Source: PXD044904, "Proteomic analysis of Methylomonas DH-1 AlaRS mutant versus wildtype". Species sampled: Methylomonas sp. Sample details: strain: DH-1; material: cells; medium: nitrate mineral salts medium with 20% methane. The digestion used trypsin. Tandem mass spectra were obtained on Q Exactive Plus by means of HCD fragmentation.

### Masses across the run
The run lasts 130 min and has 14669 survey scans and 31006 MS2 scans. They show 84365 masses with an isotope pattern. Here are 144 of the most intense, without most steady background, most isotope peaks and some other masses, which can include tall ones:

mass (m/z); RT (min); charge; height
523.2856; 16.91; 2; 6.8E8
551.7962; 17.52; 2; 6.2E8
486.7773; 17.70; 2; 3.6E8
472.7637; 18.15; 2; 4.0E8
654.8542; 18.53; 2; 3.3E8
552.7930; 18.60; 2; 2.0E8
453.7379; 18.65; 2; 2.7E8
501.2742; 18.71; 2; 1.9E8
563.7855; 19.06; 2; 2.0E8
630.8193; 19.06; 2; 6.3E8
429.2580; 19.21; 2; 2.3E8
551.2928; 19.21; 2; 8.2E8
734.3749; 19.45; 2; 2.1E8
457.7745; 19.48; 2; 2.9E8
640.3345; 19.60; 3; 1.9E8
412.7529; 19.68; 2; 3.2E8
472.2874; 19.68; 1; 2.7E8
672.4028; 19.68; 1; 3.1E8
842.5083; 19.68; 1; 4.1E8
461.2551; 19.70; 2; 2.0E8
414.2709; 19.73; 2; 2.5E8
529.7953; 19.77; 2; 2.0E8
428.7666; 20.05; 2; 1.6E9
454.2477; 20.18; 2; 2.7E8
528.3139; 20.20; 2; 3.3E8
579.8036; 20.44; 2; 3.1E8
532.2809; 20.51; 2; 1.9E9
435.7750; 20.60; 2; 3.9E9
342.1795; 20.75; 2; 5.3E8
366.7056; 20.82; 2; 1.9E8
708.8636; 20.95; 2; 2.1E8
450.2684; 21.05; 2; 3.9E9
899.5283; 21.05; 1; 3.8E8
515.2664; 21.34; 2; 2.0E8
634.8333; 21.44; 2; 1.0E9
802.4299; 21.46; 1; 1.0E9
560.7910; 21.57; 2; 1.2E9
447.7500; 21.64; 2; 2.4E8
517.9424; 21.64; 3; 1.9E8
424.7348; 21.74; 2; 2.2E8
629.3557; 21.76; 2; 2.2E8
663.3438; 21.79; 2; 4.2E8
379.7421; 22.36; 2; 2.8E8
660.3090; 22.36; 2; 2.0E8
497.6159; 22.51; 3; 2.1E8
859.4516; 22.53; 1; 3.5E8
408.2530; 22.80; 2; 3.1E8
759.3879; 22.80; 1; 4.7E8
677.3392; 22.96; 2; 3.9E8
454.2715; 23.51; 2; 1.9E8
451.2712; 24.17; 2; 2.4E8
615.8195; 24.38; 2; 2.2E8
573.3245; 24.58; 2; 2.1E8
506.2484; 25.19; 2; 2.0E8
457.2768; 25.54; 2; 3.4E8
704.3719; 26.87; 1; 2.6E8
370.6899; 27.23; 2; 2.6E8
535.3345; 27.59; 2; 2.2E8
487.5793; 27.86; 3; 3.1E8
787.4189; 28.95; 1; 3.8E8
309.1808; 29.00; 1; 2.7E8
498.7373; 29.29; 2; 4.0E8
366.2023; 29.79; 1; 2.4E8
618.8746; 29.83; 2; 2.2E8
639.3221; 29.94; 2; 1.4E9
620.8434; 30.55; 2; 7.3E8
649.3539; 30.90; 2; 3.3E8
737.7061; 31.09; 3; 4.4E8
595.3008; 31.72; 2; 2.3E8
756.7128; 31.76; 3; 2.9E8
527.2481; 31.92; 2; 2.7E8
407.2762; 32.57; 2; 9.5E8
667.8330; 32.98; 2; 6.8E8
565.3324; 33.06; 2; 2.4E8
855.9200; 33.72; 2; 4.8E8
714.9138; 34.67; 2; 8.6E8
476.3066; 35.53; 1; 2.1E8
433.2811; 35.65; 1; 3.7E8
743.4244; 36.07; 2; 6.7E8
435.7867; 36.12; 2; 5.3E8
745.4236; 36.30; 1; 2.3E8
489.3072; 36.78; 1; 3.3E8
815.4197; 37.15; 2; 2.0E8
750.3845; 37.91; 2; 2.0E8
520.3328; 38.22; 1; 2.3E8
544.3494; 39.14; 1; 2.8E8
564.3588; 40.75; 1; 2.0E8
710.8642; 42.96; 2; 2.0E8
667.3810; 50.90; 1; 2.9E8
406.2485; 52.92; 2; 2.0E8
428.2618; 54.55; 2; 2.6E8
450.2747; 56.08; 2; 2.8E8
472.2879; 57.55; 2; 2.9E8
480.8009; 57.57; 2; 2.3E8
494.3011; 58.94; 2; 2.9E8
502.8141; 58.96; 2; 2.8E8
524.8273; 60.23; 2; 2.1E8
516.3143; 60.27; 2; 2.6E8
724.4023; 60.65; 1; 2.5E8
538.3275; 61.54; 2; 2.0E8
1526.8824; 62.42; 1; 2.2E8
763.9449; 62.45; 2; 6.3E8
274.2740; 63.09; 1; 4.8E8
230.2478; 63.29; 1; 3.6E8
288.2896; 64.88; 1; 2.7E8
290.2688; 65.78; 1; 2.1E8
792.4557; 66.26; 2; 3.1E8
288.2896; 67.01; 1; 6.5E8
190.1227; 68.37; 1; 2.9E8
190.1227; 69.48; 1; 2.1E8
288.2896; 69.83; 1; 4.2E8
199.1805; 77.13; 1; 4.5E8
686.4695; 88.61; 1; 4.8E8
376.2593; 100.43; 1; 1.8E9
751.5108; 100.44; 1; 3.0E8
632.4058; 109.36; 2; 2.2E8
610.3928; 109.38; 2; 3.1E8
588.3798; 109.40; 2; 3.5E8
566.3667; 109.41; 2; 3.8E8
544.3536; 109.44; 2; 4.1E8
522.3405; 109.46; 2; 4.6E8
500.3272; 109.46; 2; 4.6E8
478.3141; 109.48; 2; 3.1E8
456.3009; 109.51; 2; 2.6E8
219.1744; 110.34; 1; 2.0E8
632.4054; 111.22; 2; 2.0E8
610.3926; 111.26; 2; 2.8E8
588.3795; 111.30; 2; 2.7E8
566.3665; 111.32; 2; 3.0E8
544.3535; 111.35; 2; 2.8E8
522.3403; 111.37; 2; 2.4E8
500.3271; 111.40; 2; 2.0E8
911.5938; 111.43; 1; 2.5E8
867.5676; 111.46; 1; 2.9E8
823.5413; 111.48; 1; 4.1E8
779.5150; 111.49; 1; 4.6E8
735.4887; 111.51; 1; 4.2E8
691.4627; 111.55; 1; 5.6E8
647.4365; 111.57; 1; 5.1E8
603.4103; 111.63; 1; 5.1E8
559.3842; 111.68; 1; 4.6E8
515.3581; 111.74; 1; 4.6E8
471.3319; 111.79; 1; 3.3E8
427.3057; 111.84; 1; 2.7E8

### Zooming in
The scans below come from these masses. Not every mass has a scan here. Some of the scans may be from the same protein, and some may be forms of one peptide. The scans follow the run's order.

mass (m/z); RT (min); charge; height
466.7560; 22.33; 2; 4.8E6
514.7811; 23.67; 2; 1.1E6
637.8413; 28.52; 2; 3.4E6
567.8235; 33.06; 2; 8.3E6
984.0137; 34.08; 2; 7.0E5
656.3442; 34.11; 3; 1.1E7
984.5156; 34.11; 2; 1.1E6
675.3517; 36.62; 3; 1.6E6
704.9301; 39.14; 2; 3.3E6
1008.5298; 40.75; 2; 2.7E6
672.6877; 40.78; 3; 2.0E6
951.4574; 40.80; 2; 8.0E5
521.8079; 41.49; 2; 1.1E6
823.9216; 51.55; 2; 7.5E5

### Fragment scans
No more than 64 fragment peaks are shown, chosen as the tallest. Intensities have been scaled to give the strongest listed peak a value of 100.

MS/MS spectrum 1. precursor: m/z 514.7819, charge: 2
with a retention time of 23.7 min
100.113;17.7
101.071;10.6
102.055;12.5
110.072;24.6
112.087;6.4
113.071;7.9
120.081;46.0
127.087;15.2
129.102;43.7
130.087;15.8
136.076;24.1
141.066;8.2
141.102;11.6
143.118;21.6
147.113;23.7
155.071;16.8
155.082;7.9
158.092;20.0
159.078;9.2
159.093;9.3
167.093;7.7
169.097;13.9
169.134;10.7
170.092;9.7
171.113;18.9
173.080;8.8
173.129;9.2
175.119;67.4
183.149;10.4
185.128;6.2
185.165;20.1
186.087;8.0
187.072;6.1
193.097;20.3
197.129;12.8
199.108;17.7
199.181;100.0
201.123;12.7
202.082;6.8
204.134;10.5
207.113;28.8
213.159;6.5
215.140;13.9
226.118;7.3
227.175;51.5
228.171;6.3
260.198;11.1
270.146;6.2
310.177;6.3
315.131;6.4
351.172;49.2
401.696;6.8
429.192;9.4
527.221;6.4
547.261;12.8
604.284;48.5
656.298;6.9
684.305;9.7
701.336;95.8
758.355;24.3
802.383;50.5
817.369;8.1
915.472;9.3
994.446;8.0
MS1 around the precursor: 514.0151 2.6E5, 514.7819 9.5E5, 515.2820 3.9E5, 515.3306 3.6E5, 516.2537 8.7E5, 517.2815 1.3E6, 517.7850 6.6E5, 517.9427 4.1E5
Ions assigned:
  175.12 y1 +R
  547.26 y4 +GWE
  604.28 y5 +G
  701.34 y6 +P
  351.17 y6++
  802.38 y7 +T
  401.70 y7++
  915.47 y8 +I
  227.18 b2 +II
  158.09 y1-NH3
  684.31 y6-NH3
  199.18 a2
  127.09 int PG-CO
  155.08 int PG
  171.11 int TP-CO
  197.13 int IT-H2O
  199.11 int TP
  215.14 int IT
  527.22 int PGGWE
  102.06 imm E
  112.09 imm R-NH3
  159.09 imm W
Hits:
- IITPGGWER (confidence 99%)
Source protein: Phytoene desaturase (A1356_10690, A0AA91DD79, Methylomonas koyamae)

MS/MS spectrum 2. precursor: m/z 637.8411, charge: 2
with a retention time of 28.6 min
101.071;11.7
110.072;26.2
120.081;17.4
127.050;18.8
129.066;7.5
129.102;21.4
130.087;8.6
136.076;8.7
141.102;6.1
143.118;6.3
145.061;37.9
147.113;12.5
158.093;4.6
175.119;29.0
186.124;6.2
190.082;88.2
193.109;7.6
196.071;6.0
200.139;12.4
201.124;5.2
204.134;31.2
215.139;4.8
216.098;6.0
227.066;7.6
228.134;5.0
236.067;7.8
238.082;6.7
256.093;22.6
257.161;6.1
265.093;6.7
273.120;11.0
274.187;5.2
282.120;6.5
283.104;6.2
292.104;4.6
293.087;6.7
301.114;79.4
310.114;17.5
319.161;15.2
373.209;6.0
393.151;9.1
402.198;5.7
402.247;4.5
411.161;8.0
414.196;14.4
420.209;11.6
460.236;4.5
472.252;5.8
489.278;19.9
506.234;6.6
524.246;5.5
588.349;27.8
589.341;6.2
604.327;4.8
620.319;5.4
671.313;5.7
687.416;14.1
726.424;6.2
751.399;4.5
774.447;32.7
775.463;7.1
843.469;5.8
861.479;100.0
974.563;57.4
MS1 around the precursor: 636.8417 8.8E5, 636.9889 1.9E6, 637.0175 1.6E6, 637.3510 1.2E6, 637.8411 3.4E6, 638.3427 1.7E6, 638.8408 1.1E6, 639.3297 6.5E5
Ions assigned:
  175.12 y1 +R
  274.19 y2 +V
  402.25 y3 +Q
  489.28 y4 +S
  588.35 y5 +V
  687.42 y6 +V
  774.45 y7 +S
  861.48 y8 +S
  974.56 y9 +L
  301.11 b2 +(cam)-DQ
  414.20 b3 +L
  158.09 y1-NH3
  257.16 y2-NH3
  472.25 y4-NH3
  843.47 y8-H2O
  283.10 b2-H2O
  145.06 a1
  273.12 a2
  200.14 int QV-CO
  201.12 int LS
  216.10 int SQ
  228.13 int QV
  373.21 int SSVV
  101.07 imm Q
Hits:
- (cam)-DQLSSVVSQVR (confidence 70%)
Source protein: Chemotaxis protein (A1356_13740, A0A291IJA2, Methylomonas koyamae), if the peptide is right

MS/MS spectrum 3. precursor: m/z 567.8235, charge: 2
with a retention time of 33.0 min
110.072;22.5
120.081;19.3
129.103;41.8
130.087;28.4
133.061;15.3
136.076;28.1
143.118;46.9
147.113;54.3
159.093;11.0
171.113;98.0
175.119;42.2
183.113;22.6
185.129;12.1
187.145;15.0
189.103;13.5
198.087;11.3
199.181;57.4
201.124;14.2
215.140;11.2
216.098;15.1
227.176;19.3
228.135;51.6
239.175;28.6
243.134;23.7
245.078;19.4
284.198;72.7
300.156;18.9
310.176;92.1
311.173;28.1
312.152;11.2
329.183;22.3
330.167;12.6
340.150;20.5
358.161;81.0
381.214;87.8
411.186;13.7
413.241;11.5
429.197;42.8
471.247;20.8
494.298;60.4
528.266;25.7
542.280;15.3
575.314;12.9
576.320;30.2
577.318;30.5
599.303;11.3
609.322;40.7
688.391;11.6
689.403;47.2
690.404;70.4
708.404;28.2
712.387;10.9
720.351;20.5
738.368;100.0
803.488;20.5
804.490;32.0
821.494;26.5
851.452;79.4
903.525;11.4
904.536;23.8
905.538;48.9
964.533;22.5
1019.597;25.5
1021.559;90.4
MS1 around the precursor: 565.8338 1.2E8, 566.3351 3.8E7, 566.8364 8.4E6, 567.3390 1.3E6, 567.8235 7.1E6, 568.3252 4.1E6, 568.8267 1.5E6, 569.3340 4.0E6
Ions assigned:
  147.11 y1 +K
  310.18 y2 +Y
  381.21 y3 +A
  494.30 y4 +I
  609.32 y5 +D
  738.37 y6 +E
  851.45 y7 +I
  964.53 y8 +L
  1021.56 y9 +G
  171.11 b2 +IG
  284.20 b3 +L
  129.10 y1-H2O
  130.09 y1-NH3
  720.35 y6-H2O
  143.12 a2
  185.13 int IA
  199.18 int LI-CO
  215.14 int IE-CO
  227.18 int LI
  243.13 int IE
  245.08 int ED
  300.16 int DIA
  340.15 int IED-H2O
  358.16 int IED
  413.24 int GLIE
  429.20 int EDIA
  471.25 int LIED
  136.08 imm Y
Hits:
- IGLIEDIAYK (confidence 99%)
Source protein: Chemotaxis protein (A1356_13740, A0A291IJA2, Methylomonas koyamae)

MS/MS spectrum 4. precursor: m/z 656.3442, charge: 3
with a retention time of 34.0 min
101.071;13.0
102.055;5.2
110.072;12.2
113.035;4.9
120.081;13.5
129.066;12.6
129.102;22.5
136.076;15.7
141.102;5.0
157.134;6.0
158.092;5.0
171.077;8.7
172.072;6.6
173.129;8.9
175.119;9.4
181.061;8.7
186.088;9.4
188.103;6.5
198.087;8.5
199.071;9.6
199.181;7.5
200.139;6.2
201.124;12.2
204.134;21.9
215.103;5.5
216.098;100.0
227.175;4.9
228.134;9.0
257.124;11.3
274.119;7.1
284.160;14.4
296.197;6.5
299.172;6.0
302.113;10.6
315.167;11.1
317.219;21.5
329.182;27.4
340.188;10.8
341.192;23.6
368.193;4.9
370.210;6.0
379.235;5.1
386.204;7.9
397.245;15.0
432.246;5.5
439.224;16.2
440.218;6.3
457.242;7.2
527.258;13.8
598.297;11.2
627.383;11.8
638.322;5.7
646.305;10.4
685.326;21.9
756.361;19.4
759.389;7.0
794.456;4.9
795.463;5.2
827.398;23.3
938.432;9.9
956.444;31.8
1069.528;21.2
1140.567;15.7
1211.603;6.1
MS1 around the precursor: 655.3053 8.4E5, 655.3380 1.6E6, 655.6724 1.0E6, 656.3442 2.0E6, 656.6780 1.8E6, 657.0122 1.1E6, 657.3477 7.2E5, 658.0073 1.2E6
Ions assigned:
  204.13 y2 +GK
  341.19 y3 +H
  527.26 y5 +GE
  598.30 y6 +A
  685.33 y7 +S
  756.36 y8 +A
  827.40 y9 +A
  956.44 y10 +E
  1069.53 y11 +I
  1140.57 y12 +A
  1211.60 y13 +A
  216.10 b2 +TN
  329.18 b3 +L
  129.10 y1-H2O
  938.43 y10-H2O
  198.09 b2-H2O
  199.07 b2-NH3
  188.10 a2
  101.07 int AG-CO
  129.07 int AG
  158.09 int NA-CO
  173.13 int LS-CO
  186.09 int NA
  199.18 int LL-CO
  200.14 int NL-CO
  201.12 int LS
  227.18 int LL
  228.13 int NL
  257.12 int NAA
  299.17 int LNA
  315.17 int SLN
  370.21 int LNAA
  386.20 int SLNA
  102.06 imm E
  110.07 imm H
Hits:
- TNLLSLNAAIEAASAGEHGK (confidence 99%)
Source protein: Chemotaxis protein (A1356_13740, A0A291IJA2, Methylomonas koyamae)

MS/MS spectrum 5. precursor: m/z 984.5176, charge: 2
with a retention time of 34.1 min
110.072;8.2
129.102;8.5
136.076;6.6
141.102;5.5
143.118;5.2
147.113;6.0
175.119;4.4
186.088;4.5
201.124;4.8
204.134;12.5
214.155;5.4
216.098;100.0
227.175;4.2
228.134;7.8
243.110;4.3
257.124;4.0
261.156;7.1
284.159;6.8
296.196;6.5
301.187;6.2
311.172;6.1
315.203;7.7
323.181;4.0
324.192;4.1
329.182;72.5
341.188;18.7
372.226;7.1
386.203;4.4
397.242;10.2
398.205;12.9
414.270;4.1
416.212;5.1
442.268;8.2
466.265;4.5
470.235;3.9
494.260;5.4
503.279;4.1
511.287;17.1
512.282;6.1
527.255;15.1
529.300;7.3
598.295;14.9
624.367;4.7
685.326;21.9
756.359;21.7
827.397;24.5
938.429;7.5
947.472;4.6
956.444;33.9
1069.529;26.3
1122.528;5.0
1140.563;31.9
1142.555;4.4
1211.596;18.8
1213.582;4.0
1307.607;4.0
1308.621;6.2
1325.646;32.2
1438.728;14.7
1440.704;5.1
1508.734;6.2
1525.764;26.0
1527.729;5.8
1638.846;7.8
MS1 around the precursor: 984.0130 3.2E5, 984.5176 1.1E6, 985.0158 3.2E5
Ions assigned:
  147.11 y1 +K
  204.13 y2 +G
  470.24 y4 +EH
  527.26 y5 +G
  598.30 y6 +A
  685.33 y7 +S
  756.36 y8 +A
  827.40 y9 +A
  956.44 y10 +E
  1069.53 y11 +I
  1140.56 y12 +A
  1211.60 y13 +A
  1325.65 y14 +N
  1438.73 y15 +L
  1525.76 y16 +S
  1638.85 y17 +L
  216.10 b2 +TN
  329.18 b3 +L
  442.27 b4 +L
  529.30 b5 +S
  129.10 y1-H2O
  323.18 y3-H2O
  938.43 y10-H2O
  1308.62 y14-NH3
  1508.73 y16-NH3
  311.17 b3-H2O
  511.29 b5-H2O
  624.37 b6-H2O
  301.19 a3
  414.27 a4
  186.09 int NA
  201.12 int LS
  227.18 int LL
  228.13 int NL
  257.12 int NAA
  386.20 int SLNA
  110.07 imm H
Hits:
- TNLLSLNAAIEAASAGEHGK with an M+1 precursor (confidence 99%)
Source protein: Chemotaxis protein (A1356_13740, A0A291IJA2, Methylomonas koyamae)

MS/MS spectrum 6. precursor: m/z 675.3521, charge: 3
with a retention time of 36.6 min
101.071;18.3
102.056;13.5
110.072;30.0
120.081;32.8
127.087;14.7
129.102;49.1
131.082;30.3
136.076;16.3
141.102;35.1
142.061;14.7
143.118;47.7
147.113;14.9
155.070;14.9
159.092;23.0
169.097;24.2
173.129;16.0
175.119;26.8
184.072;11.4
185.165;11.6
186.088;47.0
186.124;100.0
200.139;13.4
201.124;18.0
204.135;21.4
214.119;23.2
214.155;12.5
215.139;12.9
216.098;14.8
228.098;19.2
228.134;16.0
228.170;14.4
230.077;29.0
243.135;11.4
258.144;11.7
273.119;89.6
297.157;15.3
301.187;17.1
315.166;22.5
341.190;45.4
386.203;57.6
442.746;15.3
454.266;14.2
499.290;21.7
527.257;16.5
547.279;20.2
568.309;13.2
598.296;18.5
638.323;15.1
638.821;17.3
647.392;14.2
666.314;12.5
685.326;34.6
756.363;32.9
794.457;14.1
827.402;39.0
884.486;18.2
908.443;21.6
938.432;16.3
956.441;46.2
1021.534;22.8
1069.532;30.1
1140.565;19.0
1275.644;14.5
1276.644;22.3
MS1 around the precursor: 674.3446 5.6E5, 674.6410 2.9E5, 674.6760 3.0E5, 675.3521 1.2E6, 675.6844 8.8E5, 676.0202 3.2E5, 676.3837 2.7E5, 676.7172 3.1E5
Compared with scan 4, the neutral mass is about 57.02 Da heavier. Shared peaks include that scan's y5, y6, y7, y8, y9, y10, y11 and y12. Shifted by that mass: that scan's b2 to 273.12, b3 to 386.20.
Ions assigned:
  147.11 y1 +K
  204.14 y2 +G
  341.19 y3 +H
  527.26 y5 +GE
  598.30 y6 +A
  685.33 y7 +S
  756.36 y8 +A
  827.40 y9 +A
  956.44 y10 +E
  1069.53 y11 +I
  1140.57 y12 +A
  273.12 b2 +(cam)-TN
  386.20 b3 +L
  499.29 b4 +L
  884.49 b8
  129.10 y1-H2O
  186.12 y2-H2O
  938.43 y10-H2O
  568.31 b5-H2O
  131.08 a1
  216.10 int SAG
  297.16 int SLN-H2O
  315.17 int SLN
  102.06 imm E
  110.07 imm H
Hits:
- (cam)-TNLLSLNAAIEAASAGEHGK (confidence 70%)
Source protein: Chemotaxis protein (A1356_13740, A0A291IJA2, Methylomonas koyamae), if the peptide is right

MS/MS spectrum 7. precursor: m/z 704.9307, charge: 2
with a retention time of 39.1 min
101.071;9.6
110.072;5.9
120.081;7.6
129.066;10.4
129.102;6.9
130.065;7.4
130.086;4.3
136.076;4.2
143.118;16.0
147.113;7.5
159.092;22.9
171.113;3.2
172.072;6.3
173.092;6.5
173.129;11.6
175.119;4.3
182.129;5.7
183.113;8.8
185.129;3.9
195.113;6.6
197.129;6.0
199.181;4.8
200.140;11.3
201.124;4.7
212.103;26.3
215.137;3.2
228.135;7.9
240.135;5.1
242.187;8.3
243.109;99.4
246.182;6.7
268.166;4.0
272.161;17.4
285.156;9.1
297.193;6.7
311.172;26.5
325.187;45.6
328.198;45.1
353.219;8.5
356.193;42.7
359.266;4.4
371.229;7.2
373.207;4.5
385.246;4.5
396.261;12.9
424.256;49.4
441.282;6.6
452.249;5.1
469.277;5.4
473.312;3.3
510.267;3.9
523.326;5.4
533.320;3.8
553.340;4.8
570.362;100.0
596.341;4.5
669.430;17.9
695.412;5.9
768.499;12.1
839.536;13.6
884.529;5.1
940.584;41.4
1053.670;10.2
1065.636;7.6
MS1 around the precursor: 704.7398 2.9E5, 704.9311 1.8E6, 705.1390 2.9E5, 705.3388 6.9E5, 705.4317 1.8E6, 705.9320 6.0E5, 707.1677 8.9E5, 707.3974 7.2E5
Ions assigned:
  147.11 y1 +K
  246.18 y2 +V
  359.27 y3 +I
  473.31 y4 +N
  570.36 y5 +P
  669.43 y6 +V
  768.50 y7 +V
  839.54 y8 +A
  940.58 y9 +T
  1053.67 y10 +I
  129.07 b2 +AG
  243.11 b3 +N
  356.19 b4 +L
  469.28 b5 +I
  129.10 y1-H2O
  130.09 y1-NH3
  553.34 y5-NH3
  452.25 b5-NH3
  101.07 a2
  328.20 a4
  441.28 a5
  143.12 int AV-CO
  171.11 int AV
  172.07 int GN
  173.09 int TA
  197.13 int VP
  200.14 int NL-CO
  212.10 int PN
  228.14 int NL
  272.16 int TAV
  285.16 int GNL
  311.17 int VPN
  325.19 int PNI
  371.23 int TAVV
  385.25 int ITAV
  424.26 int VPNI
Hits:
- AGNLITAVVPNIVK (confidence 99%)
Source protein: Chemotaxis protein (A1356_13740, A0A291IJA2, Methylomonas koyamae)

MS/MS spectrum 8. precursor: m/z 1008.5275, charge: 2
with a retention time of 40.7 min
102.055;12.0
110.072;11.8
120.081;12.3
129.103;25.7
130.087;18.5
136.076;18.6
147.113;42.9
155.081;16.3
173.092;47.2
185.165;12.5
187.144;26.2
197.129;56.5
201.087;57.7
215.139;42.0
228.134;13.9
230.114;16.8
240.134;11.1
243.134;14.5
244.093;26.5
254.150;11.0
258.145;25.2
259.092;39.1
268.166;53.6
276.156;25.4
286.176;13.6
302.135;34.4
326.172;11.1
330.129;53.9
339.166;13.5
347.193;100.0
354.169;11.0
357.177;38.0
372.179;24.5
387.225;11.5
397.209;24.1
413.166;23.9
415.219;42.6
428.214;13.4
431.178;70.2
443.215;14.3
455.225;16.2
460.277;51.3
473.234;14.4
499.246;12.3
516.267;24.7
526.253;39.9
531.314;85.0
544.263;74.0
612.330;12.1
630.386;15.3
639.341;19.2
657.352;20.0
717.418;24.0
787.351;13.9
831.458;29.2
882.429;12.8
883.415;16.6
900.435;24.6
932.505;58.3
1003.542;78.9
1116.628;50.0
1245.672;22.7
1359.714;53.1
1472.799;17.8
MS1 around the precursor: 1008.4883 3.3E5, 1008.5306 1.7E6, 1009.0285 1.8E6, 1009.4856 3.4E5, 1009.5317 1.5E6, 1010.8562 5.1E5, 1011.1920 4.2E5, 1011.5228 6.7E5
Ions assigned:
  147.11 y1 +K
  276.16 y2 +E
  347.19 y3 +A
  460.28 y4 +I
  531.31 y5 +A
  630.39 y6 +V
  717.42 y7 +S
  831.46 y8 +N
  932.51 y9 +T
  1003.54 y10 +A
  1116.63 y11 +L
  1245.67 y12 +E
  1359.71 y13 +N
  1472.80 y14 +I
  215.14 b2 +IT
  286.18 b3 +A
  415.22 b4 +E
  544.26 b5 +E
  657.35 b6 +I
  900.44 b8 +NE
  129.10 y1-H2O
  130.09 y1-NH3
  258.15 y2-H2O
  197.13 b2-H2O
  268.17 b3-H2O
  397.21 b4-H2O
  526.25 b5-H2O
  639.34 b6-H2O
  882.43 b8-H2O
  187.14 a2
  387.23 a4
  516.27 a5
  155.08 int TA-H2O
  173.09 int TA
  201.09 int AE
  228.13 int IN
  243.13 int EI
  244.09 int NE
  259.09 int EE
  302.14 int TAE
  330.13 int AEE
  339.17 int EIN-H2O
  354.17 int EEI-H2O
  357.18 int EIN
  372.18 int EEI
  428.21 int NELA
  431.18 int TAEE
  443.22 int AEEI
  102.06 imm E
Hits:
- ITAEEINELATNSVAIAEK (confidence 99%)
Source protein: Chemotaxis protein (A1356_13740, A0A291IJA2, Methylomonas koyamae)

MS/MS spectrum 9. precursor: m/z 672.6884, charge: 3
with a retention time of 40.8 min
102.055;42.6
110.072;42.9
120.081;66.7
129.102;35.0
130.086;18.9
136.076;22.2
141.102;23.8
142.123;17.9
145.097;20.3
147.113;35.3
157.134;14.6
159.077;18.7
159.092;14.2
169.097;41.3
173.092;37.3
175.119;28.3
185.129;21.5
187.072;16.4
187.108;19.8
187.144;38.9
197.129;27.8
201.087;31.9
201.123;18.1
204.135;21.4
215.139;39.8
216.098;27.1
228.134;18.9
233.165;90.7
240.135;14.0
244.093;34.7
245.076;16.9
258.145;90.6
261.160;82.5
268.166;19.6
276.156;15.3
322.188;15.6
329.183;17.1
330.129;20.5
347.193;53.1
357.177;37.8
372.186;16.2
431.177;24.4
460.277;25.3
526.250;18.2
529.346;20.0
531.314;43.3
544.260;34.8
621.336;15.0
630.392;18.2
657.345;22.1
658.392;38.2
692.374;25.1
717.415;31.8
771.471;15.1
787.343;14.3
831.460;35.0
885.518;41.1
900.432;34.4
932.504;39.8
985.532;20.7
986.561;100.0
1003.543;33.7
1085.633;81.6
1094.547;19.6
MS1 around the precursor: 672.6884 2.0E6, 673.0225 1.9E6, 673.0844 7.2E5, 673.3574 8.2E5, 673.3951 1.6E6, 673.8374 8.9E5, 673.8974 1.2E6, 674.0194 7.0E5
Same neutral mass as scan 8, at another charge and at about the same time. Shared peaks include scan 8's y2, y3, y4, y5, y7, y8, y9 and y10.
Ions assigned:
  147.11 y1 +K
  276.16 y2 +E
  347.19 y3 +A
  460.28 y4 +I
  531.31 y5 +A
  717.42 y7 +SV
  831.46 y8 +N
  932.50 y9 +T
  1003.54 y10 +A
  215.14 b2 +IT
  544.26 b5 +AEE
  657.35 b6 +I
  900.43 b8 +NE
  129.10 y1-H2O
  130.09 y1-NH3
  258.15 y2-H2O
  329.18 y3-H2O
  985.53 y10-H2O
  197.13 b2-H2O
  268.17 b3-H2O
  526.25 b5-H2O
  187.14 a2
  330.13 int AEE
  357.18 int EIN
  372.19 int NSVA
  431.18 int TAEE
  102.06 imm E
Hits:
- ITAEEINELATNSVAIAEK (confidence 99%)
Source protein: Chemotaxis protein (A1356_13740, A0A291IJA2, Methylomonas koyamae)
Likely also present: IFVTNLEQIIR [z=2] - y1 175.12, b2 261.16, y4 529.35, y5 658.39, y6 771.47, y7 885.52, y8 986.56, y9 1085.63

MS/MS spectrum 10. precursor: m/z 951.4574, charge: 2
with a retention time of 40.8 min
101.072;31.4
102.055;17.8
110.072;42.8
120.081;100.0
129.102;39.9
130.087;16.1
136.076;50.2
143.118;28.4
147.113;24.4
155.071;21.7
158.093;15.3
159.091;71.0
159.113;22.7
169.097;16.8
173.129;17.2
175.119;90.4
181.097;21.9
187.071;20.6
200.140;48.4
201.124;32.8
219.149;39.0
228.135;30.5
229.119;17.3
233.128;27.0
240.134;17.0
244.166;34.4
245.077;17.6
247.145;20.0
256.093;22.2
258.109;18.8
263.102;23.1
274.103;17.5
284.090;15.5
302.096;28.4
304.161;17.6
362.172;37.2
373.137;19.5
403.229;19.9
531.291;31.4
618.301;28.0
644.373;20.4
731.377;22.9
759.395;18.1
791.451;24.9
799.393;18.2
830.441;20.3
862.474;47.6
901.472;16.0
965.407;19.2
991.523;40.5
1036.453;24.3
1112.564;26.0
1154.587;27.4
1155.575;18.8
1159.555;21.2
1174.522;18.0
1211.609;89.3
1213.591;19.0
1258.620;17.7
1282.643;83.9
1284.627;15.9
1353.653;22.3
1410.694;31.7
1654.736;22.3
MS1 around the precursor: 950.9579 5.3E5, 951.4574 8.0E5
Ions assigned:
  175.12 y1 +R
  304.16 y2 +E
  403.23 y3 +V
  531.29 y4 +Q
  644.37 y5 +L
  862.47 y7 +AF
  991.52 y8 +E
  1154.59 y9 +Y
  1211.61 y10 +G
  1282.64 y11 +A
  1410.69 y13 +GA
  247.15 b2 +VF
  362.17 b3 +D
  158.09 y1-NH3
  219.15 a2
  187.07 int EG
  200.14 int QV-CO
  201.12 int VE-CO
  228.14 int QV
  229.12 int VE
  245.08 int DE
  258.11 int EGA
  263.10 int FD
  284.09 int DEG-H2O
  302.10 int DEG
  373.14 int DEGA
  101.07 imm Q
  102.06 imm E
  120.08 imm F
  136.08 imm Y
Hits:
- VFDEGAAGYEAFLQVER with an M+1 precursor (confidence 99%)
Source protein: Phytoene desaturase (A1356_10690, A0AA91DD79, Methylomonas koyamae)

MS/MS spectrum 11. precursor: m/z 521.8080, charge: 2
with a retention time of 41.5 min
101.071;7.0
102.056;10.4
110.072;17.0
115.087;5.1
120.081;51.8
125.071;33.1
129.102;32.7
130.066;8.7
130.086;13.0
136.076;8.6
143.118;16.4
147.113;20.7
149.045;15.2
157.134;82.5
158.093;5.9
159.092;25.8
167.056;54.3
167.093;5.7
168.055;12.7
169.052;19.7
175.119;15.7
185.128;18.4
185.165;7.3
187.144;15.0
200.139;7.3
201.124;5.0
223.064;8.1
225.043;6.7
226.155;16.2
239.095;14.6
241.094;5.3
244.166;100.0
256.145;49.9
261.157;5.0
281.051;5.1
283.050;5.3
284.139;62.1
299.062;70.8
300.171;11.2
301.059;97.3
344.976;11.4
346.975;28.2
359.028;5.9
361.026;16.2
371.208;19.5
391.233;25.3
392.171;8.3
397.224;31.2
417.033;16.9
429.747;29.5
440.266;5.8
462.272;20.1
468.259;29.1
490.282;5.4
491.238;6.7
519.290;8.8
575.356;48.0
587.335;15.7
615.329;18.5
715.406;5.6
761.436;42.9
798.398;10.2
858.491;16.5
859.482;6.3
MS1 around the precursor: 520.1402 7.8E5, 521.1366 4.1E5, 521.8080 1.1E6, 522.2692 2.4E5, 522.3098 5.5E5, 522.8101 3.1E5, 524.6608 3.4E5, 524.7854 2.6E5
Ions assigned:
  147.11 y1 +K
  244.17 y2 +P
  391.23 y3 +F
  462.27 y4 +A
  575.36 y5 +L
  761.44 y6 +W
  858.49 y7 +P
  429.75 y7++
  185.13 b2 +AL
  468.26 b4 +PW
  129.10 y1-H2O
  130.09 y1-NH3
  226.16 y2-H2O
  157.13 a2
  440.27 a4
  371.21 int WLA
  397.22 int LPW
  615.33 int PWLAF
  120.08 imm F
  159.09 imm W
Hits:
- ALPWLAFPK (confidence 99%)
Source protein: Phytoene desaturase (A1356_10690, A0AA91DD79, Methylomonas koyamae)

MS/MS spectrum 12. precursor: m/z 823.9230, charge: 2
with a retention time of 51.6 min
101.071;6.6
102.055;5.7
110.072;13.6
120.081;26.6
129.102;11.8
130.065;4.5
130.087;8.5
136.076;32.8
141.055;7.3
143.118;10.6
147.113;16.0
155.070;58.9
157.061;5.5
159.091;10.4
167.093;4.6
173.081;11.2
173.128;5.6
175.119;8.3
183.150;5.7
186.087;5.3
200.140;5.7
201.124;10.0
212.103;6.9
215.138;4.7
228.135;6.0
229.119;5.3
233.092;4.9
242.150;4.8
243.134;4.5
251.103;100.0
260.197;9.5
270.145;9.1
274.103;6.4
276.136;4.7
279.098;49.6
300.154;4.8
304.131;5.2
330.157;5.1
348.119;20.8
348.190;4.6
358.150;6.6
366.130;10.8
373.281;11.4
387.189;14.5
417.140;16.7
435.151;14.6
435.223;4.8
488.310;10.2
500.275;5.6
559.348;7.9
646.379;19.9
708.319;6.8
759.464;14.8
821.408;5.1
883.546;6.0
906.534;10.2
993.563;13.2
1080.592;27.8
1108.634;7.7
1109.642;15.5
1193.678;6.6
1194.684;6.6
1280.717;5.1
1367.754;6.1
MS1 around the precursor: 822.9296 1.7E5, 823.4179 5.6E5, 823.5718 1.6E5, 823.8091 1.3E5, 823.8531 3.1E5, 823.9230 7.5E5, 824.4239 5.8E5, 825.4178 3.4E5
Ions assigned:
  147.11 y1 +K
  260.20 y2 +I
  373.28 y3 +L
  488.31 y4 +D
  559.35 y5 +A
  646.38 y6 +S
  759.46 y7 +L
  906.53 y8 +F
  993.56 y9 +S
  1080.59 y10 +S
  1193.68 y11 +L
  1280.72 y12 +S
  1367.75 y13 +S
  279.10 b2 +DY
  366.13 b3 +S
  129.10 y1-H2O
  130.09 y1-NH3
  348.12 b3-H2O
  435.15 b4-H2O
  251.10 a2
  173.13 int SL-CO
  201.12 int SL
  229.12 int DL
  274.10 int SAD
  300.15 int ADL
  348.19 int SFL
  387.19 int LSAD
  435.22 int LSSF
  120.08 imm F
  136.08 imm Y
  1194.68 y11 isotope
Hits:
- DYSSLSSFLSADLIK with an M+1 precursor (confidence 99%)
Source protein: Phytoene desaturase (A1356_10690, A0AA91DD79, Methylomonas koyamae)

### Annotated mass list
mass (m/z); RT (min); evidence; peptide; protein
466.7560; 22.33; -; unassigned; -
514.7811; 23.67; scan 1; IITPGGWER; Phytoene desaturase (A0AA91DD79)
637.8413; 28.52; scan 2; (cam)-DQLSSVVSQVR (uncertain); Chemotaxis protein (A0A291IJA2), if the peptide is right
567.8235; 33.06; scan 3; IGLIEDIAYK; Chemotaxis protein (A0A291IJA2)
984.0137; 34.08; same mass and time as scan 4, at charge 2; TNLLSLNAAIEAASAGEHGK; Chemotaxis protein (A0A291IJA2)
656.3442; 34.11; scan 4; TNLLSLNAAIEAASAGEHGK; Chemotaxis protein (A0A291IJA2)
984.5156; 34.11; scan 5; TNLLSLNAAIEAASAGEHGK with an M+1 precursor; Chemotaxis protein (A0A291IJA2)
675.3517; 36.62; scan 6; (cam)-TNLLSLNAAIEAASAGEHGK (uncertain); Chemotaxis protein (A0A291IJA2), if the peptide is right
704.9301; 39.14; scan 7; AGNLITAVVPNIVK; Chemotaxis protein (A0A291IJA2)
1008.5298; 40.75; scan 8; ITAEEINELATNSVAIAEK; Chemotaxis protein (A0A291IJA2)
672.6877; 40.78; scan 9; ITAEEINELATNSVAIAEK; Chemotaxis protein (A0A291IJA2)
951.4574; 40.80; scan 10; VFDEGAAGYEAFLQVER with an M+1 precursor; Phytoene desaturase (A0AA91DD79)
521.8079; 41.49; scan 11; ALPWLAFPK; Phytoene desaturase (A0AA91DD79)
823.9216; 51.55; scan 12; DYSSLSSFLSADLIK with an M+1 precursor; Phytoene desaturase (A0AA91DD79)

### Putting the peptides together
- Scans 1, 10, 11 and 12: 4 peptides of Phytoene desaturase (A1356_10690, A0AA91DD79, Methylomonas koyamae). These scans cover residues 115-131, 144-167 and 420-428 of its 508 residues.
- Scans 3, 4, 5, 7, 8 and 9: 4 peptides of Chemotaxis protein (A1356_13740, A0A291IJA2, Methylomonas koyamae). These scans cover residues 479-508 and 526-558 of its 678 residues. Scans 2 and 6 may belong here too.